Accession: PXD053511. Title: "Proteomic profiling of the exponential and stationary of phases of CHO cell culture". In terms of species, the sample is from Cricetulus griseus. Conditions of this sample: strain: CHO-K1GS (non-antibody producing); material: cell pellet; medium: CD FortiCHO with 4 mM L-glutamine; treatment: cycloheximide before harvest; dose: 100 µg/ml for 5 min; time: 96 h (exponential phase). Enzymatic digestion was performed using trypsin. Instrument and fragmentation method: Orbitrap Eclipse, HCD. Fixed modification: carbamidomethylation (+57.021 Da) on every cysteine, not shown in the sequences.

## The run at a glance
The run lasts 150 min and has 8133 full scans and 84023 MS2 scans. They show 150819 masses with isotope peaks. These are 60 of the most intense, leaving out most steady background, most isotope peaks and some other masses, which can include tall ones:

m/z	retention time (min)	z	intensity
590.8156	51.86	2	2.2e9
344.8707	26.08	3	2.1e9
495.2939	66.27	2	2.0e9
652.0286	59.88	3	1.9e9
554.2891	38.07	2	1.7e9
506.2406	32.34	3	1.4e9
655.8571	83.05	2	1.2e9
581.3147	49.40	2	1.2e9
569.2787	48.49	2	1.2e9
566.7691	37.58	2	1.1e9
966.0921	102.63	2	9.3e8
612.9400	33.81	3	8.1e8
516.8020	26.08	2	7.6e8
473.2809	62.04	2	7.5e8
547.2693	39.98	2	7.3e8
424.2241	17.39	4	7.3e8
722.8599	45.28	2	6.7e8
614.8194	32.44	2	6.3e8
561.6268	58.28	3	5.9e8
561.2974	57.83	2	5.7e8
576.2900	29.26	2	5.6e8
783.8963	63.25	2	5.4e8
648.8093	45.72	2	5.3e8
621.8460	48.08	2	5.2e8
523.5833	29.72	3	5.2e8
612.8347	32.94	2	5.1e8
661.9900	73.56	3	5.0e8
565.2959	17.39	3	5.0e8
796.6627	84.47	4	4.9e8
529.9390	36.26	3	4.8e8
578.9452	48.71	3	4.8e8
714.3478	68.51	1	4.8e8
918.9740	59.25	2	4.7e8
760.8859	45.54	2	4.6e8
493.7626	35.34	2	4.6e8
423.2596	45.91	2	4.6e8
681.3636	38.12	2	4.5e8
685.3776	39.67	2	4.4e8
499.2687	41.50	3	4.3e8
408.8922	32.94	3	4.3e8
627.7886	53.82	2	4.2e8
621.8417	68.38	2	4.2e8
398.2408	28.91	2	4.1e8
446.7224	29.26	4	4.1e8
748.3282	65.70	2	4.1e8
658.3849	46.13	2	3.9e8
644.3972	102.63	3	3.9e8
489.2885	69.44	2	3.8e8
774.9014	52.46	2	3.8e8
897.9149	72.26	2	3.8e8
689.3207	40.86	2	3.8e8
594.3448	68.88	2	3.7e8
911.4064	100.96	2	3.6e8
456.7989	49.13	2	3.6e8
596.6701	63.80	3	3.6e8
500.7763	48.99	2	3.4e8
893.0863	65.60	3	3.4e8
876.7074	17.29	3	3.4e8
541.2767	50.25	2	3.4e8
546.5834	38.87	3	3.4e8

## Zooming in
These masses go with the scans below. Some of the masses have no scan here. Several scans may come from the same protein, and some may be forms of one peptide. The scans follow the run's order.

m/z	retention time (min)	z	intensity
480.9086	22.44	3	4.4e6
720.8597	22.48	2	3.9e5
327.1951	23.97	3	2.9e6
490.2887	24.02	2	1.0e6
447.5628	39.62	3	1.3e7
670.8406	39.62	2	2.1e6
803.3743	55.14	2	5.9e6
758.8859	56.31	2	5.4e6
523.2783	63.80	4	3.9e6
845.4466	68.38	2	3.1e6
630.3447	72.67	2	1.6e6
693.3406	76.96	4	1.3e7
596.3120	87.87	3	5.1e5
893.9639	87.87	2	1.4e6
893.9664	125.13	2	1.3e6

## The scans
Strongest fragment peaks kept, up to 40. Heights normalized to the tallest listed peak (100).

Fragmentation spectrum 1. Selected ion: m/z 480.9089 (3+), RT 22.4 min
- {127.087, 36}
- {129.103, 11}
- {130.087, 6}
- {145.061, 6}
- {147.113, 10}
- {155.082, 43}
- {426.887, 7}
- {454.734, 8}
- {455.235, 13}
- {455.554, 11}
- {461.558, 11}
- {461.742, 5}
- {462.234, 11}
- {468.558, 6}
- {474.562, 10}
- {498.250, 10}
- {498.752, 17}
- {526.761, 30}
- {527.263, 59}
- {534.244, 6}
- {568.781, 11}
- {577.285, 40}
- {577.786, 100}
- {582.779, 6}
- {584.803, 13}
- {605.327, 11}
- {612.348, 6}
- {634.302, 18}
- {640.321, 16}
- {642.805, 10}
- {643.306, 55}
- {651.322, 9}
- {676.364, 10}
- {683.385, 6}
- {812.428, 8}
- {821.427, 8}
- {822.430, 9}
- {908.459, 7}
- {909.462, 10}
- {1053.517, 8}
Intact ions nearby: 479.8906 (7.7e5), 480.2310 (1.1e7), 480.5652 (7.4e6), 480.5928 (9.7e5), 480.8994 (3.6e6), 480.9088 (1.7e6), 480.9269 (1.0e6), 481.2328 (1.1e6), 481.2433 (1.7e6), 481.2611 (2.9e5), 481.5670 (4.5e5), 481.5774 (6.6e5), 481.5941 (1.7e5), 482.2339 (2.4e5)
First choice: GSQDLQEAHQLSK
Confidence: 0.90
Peak assignments: 640.321 y11-NH3 2+ | 584.803 y10 2+ | 129.103 y1-H2O | 462.234 y8-NH3 2+ | 147.113 y1 | 812.428 y7 | 145.061 b2 | 612.348 y5 | 130.087 y1-NH3 | 683.385 y6 | 461.742 y8-H2O 2+

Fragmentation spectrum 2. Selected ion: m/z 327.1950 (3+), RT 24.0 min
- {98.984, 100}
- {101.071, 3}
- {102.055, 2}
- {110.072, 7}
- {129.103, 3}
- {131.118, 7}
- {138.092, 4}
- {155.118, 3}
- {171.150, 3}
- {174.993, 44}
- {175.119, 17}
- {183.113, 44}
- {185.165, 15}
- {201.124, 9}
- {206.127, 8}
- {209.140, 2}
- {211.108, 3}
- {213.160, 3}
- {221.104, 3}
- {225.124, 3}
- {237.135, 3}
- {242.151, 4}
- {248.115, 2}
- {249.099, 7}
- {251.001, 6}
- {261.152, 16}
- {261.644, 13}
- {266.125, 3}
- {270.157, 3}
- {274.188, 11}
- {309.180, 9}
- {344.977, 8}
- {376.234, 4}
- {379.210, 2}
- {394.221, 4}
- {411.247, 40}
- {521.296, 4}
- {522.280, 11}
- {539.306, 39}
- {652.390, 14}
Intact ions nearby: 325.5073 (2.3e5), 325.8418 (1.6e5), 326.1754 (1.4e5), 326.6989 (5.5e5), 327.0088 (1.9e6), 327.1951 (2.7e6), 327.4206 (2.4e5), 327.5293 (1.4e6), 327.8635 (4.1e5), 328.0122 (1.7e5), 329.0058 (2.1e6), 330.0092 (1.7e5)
First choice: EVVLQHVR
Confidence: 0.99
Peak assignments: 411.247 y3 | 539.306 y4 | 175.119 y1 | 652.390 y5 | 261.644 y4-NH3 2+ | 274.188 y2 | 522.280 y4-NH3 | 201.124 a2 | 206.127 y3 2+ | 110.072 imm H | 521.296 y4-H2O | 394.221 y3-NH3 | 376.234 y6 2+ | 270.157 y4 2+ | 101.071 imm Q | 211.108 b2-H2O | 379.210 internal-LQH | 102.055 a1

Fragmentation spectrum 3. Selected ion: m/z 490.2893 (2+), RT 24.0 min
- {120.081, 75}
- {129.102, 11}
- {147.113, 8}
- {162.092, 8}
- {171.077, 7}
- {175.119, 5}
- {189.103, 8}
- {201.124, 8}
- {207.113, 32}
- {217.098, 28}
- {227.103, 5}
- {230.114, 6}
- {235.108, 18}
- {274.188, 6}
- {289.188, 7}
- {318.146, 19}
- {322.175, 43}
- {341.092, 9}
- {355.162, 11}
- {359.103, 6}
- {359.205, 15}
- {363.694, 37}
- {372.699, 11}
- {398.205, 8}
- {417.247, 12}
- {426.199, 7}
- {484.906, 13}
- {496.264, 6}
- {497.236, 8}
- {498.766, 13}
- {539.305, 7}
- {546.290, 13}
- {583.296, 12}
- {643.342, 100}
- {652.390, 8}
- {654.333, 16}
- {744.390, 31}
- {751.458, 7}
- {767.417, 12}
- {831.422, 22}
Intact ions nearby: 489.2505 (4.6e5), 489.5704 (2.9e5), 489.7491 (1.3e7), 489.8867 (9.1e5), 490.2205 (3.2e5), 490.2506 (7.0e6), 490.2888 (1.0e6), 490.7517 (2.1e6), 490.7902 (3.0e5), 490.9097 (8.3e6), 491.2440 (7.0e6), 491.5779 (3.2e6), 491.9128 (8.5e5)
The same neutral mass as scan 2, at another charge and at about the same time. The peaks in common include scan 2's y1, y2, y4 and y5.
First choice: EVVLQHVR
Confidence: 0.90
Peak assignments: 652.390 y5 | 201.124 a2 | 751.458 y6 | 539.305 y4 | 274.188 y2 | 175.119 y1
Another precursor seems to contribute: FSTPEQAAK (2+), giving 147.113 y1 | 235.108 b2 | 289.188 y3 | 417.247 y4 | 546.290 y5 | 643.342 y6 | 744.390 y7 | 831.422 y8

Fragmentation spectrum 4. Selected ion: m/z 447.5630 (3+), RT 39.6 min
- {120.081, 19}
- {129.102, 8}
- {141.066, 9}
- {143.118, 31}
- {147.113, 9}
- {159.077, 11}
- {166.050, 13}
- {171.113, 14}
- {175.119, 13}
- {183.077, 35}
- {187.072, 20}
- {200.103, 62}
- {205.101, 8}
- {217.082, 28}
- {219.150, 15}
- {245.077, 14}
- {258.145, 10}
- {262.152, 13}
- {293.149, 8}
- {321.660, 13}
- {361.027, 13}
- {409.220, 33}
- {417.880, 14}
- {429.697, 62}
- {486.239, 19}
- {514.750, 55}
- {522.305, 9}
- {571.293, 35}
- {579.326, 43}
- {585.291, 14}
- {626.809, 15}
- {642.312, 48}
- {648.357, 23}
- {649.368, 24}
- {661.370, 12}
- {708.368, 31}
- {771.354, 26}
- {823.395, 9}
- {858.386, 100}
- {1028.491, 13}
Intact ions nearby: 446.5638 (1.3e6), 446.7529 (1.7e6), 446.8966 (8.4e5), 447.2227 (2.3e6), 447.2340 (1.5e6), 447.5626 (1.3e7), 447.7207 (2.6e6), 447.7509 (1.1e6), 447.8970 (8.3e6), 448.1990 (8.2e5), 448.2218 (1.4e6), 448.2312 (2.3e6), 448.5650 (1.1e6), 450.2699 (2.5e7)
First choice: AQLGISEGHWSR
Confidence: 0.99
Peak assignments: 858.386 y7 | 200.103 b2 | 429.697 y7 2+ | 514.750 y9 2+ | 642.312 y5 | 183.077 b2-NH3 | 571.293 y10 2+ | 143.118 internal-LG-CO | 217.082 internal-SE | 771.354 y6 | 187.072 internal-EG | 486.239 y8 2+ | 626.809 y11-NH3 2+ | 585.291 y4 | 171.113 internal-LG | 175.119 y1 | 262.152 y2 | 1028.491 y9 | 321.660 y5 2+ | 159.077 internal-EG-CO | 258.145 internal-GIS | 293.149 y4 2+

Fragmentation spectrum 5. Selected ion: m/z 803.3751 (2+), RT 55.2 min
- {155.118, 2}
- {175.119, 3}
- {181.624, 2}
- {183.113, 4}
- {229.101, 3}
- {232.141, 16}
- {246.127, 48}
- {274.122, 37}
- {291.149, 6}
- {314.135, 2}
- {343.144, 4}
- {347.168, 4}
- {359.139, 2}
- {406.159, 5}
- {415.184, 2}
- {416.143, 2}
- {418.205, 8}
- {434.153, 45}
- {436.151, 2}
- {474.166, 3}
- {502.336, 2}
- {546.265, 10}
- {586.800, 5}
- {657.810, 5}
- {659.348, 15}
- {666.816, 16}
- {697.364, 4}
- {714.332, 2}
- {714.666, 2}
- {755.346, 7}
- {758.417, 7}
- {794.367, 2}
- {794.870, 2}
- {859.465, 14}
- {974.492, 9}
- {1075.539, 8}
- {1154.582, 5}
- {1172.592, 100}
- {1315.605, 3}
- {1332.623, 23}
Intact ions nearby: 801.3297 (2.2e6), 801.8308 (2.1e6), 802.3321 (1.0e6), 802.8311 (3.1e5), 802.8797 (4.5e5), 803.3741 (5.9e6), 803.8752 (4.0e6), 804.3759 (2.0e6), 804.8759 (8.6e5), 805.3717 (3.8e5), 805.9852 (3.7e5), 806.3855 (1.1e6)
First choice: CLCPTDTVLQADGR
Confidence: 0.99
Peak assignments: 1172.592 y11 | 246.127 a2 | 434.153 b3 | 274.122 b2 | 1332.623 y12 | 666.816 y12 2+ | 232.141 y2 | 659.348 y6 | 859.465 y8 | 546.265 y5 | 974.492 y9 | 1075.539 y10 | 418.205 y4 | 758.417 y7 | 657.810 y12-H2O 2+ | 586.800 y11 2+ | 406.159 a3 | 1154.582 y11-H2O | 347.168 y3 | 474.166 internal-CPTD | 175.119 y1 | 1315.605 y12-NH3 | 794.870 precursor-H2O 2+ isotope | 359.139 internal-CPT | 794.367 precursor-H2O 2+ | 314.135 internal-PTD | 416.143 b3-H2O | 415.184 internal-PTDT

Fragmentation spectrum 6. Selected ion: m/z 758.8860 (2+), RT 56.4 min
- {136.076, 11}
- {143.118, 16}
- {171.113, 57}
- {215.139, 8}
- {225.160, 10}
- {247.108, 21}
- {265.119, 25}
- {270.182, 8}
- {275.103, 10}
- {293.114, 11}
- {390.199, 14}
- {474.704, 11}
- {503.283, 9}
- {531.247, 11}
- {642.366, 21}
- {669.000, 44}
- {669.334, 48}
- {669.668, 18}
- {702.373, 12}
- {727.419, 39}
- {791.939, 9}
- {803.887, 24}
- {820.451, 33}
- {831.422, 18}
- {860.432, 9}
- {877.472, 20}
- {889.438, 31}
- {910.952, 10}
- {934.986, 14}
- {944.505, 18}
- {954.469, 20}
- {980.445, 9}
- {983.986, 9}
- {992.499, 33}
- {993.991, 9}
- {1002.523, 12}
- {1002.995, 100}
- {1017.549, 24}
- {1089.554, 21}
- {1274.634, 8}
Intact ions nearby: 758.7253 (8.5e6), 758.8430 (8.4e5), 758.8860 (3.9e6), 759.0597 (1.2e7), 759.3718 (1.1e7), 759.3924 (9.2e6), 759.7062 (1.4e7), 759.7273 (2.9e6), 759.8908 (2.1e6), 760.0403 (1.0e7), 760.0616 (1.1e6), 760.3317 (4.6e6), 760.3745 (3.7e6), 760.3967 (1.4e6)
First choice: ELGQSLSQEVEAAR
Confidence: 0.90
Peak assignments: 889.438 y8 | 1089.554 y10 | 954.469 b9-H2O | 1002.523 y9 | 215.139 a2 | 1274.634 y12

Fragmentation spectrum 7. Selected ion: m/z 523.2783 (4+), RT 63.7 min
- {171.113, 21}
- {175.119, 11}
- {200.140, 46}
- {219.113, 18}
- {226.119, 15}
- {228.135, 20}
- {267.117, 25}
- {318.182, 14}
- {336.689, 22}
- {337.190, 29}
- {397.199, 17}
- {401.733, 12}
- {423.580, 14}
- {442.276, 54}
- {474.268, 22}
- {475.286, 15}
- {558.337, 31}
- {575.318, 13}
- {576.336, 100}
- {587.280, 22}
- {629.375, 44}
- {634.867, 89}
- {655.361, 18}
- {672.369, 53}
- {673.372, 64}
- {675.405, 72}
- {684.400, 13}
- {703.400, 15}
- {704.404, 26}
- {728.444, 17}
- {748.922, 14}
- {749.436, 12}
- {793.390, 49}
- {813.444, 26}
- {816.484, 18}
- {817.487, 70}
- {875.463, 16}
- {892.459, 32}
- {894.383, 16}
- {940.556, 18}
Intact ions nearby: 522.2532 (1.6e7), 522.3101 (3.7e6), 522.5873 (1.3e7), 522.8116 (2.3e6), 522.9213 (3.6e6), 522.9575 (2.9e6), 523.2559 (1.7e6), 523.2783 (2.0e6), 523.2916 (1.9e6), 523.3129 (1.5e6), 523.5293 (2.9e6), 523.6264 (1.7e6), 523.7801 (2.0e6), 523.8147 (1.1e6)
First choice: AVYMEEVPLAHTAHVPGLR
Confidence: 0.90
Peak assignments: 634.867 y12 2+ | 442.276 y4 | 813.444 y15 2+ | 171.113 b2 | 748.922 y14 2+ | 423.580 y12 3+ | 684.400 y13 2+ | 749.436 y7 | 175.119 y1
Another precursor seems to contribute: FKGPFTDVVTTNLK (3+), giving 475.286 y4 | 576.336 y5 | 675.405 y6 | 793.390 b7 | 892.459 b8

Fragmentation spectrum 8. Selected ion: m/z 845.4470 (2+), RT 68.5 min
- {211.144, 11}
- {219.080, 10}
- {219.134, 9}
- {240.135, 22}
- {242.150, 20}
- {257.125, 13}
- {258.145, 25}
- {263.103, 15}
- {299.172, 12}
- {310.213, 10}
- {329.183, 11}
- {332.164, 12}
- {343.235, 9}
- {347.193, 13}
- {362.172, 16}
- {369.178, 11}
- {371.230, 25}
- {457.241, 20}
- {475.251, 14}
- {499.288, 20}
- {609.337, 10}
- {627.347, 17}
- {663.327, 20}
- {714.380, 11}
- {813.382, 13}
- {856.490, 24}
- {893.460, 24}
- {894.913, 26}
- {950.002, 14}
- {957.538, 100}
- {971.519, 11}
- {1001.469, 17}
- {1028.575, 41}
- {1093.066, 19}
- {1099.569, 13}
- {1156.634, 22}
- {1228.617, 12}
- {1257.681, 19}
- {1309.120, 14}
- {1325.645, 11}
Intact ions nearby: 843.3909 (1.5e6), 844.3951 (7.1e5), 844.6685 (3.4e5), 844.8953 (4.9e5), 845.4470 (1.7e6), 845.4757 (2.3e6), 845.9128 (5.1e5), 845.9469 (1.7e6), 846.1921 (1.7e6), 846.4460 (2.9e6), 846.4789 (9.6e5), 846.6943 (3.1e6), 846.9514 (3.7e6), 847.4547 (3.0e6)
First choice: FDVATQAPLTTEQLR
Confidence: 0.90
Peak assignments: 957.538 y8 | 1028.575 y9 | 1156.634 y10 | 1257.681 y11 | 362.172 b3 | 263.103 b2 | 813.382 b8-NH3

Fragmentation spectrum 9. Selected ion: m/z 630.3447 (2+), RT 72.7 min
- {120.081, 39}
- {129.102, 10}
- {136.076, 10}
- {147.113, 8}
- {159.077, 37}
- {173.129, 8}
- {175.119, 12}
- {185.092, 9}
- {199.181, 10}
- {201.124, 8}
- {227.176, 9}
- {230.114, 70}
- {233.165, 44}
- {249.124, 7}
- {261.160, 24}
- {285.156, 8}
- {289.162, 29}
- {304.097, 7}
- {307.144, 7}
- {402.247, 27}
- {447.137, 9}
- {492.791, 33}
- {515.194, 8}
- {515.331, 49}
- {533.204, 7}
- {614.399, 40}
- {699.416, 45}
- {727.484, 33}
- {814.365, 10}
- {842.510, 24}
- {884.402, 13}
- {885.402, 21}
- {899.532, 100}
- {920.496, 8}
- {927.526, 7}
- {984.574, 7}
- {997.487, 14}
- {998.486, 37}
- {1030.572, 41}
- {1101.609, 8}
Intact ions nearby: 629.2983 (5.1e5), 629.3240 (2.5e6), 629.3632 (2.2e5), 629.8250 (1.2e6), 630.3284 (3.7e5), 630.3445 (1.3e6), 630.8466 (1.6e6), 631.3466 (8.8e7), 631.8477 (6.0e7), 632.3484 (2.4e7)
First choice: TGAMGDLVIIGGR
Confidence: 0.99
Peak assignments: 899.532 y9 | 230.114 b3 | 515.331 y5 | 1030.572 y10 | 614.399 y6 | 159.077 b2 | 727.484 y7 | 289.162 y3 | 402.247 y4 | 842.510 y8 | 175.119 y1 | 199.181 internal-II-CO | 227.176 internal-II | 1101.609 y11 | 515.194 b6-H2O | 304.097 internal-MGD | 533.204 b6

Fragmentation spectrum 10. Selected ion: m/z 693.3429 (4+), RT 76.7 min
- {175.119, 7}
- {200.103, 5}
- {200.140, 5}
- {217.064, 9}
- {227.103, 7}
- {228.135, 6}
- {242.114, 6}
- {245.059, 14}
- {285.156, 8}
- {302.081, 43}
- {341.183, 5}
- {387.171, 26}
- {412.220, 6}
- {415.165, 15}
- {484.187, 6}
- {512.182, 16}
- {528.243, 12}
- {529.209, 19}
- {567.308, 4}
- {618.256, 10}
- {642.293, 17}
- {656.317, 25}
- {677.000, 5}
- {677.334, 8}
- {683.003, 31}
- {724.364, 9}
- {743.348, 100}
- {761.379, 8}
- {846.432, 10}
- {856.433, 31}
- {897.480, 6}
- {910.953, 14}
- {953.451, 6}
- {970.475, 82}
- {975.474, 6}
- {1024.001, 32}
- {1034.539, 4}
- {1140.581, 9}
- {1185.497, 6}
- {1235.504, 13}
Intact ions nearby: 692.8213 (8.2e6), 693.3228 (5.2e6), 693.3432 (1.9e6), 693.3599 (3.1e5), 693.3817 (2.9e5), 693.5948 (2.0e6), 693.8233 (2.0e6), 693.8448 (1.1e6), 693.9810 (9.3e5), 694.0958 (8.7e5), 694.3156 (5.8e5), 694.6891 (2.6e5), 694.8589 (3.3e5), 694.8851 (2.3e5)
First choice: AQQAEPVPEEGLCLDVHTLEELHR
Confidence: 0.90
Peak assignments: 1024.001 y17 2+ | 683.003 y17 3+ | 910.953 y15 2+ | 528.243 b5 | 846.432 y14 2+ | 724.364 b7 | 761.379 y12 2+ | 175.119 y1 | 897.480 y7 | 975.474 y16 2+ | 200.103 b2 | 567.308 y9 2+ | 1034.539 y8

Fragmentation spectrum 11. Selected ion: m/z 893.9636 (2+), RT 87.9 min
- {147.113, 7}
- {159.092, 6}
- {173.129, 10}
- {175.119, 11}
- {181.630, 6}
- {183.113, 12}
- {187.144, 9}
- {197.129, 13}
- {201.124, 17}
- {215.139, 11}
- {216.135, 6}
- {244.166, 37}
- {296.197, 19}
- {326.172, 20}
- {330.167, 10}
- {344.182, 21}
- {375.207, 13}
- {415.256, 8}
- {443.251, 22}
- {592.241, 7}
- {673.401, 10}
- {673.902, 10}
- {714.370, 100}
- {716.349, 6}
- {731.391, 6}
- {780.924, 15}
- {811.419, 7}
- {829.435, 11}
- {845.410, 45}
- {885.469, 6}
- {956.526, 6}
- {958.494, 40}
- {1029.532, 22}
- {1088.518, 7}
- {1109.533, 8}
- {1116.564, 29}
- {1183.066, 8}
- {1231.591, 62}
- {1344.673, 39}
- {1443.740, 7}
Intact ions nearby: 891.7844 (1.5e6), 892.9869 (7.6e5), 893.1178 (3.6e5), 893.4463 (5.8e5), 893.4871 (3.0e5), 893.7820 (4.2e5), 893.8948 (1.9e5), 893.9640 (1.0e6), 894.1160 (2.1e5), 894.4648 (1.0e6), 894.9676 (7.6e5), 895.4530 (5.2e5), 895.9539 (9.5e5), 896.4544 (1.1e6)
First choice: LTEVIDSALMPQWQR
Confidence: 0.99
Peak assignments: 714.370 y5 | 1231.591 y10 | 845.410 y6 | 958.494 y7 | 1344.673 y11 | 1116.564 y9 | 443.251 b4 | 1029.532 y8 | 344.182 b3 | 326.172 b3-H2O | 197.129 b2-H2O | 829.435 b8 | 215.139 b2 | 175.119 y1 | 330.167 internal-TEV | 187.144 a2 | 415.256 a4 | 1443.740 y12 | 811.419 b8-H2O | 159.092 imm W

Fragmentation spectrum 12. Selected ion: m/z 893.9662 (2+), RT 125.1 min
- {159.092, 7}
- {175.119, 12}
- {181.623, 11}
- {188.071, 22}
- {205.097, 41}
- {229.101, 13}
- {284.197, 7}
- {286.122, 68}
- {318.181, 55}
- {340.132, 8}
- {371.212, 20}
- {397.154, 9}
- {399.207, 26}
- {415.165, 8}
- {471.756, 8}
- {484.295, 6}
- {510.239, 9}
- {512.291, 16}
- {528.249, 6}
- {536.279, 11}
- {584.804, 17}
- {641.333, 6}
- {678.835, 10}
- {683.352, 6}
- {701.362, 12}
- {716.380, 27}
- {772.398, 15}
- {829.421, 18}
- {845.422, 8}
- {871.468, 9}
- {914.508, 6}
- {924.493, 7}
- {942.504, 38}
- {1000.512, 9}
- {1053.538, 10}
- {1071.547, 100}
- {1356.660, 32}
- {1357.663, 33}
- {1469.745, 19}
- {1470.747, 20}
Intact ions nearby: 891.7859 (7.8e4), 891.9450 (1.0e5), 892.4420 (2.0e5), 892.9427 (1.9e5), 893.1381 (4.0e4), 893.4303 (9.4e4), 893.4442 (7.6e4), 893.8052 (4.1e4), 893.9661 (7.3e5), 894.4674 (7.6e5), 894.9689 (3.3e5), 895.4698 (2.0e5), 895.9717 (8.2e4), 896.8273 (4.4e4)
First choice: LTEVIDSALMPQWQR
Confidence: 0.45
Peak assignments: 942.504 b9 | 829.421 b8 | 175.119 y1 | 845.422 y6 | 924.493 b9-H2O | 159.092 imm W

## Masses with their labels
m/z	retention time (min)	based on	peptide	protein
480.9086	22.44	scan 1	GSQDLQEAHQLSK	AARS
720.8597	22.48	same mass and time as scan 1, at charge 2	GSQDLQEAHQLSK	AARS
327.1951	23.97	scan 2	EVVLQHVR	Thbd
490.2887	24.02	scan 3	EVVLQHVR	Thbd
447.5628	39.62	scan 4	AQLGISEGHWSR	Thbd
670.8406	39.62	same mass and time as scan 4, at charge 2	AQLGISEGHWSR	Thbd
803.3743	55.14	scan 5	CLCPTDTVLQADGR	Thbd
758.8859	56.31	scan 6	ELGQSLSQEVEAAR	AARS
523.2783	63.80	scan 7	AVYMEEVPLAHTAHVPGLR	AARS
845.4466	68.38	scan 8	FDVATQAPLTTEQLR	AARS
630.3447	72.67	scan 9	TGAMGDLVIIGGR	AARS
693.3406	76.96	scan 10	AQQAEPVPEEGLCLDVHTLEELHR	AARS
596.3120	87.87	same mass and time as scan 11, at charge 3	LTEVIDSALMPQWQR	AARS
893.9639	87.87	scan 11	LTEVIDSALMPQWQR	AARS
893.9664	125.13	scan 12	LTEVIDSALMPQWQR (only a guess)	AARS, if the peptide is right

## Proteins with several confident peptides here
- Scans 1, 6, 7, 8, 9, 10 and 11: 7 peptides of Alanine--tRNA ligase (AARS, A0A8C2LLN4). These scans cover residues 476-499, 659-673, 688-706, 752-764, 786-799, 805-817 and 822-836 of its 980 residues. Scan 12 may belong here too.
- Scans 2, 3, 4 and 5: 3 peptides of Thrombomodulin (Thbd, A0A8C2LUW1). These scans cover residues 226-237, 265-278 and 562-569 of its 577 residues.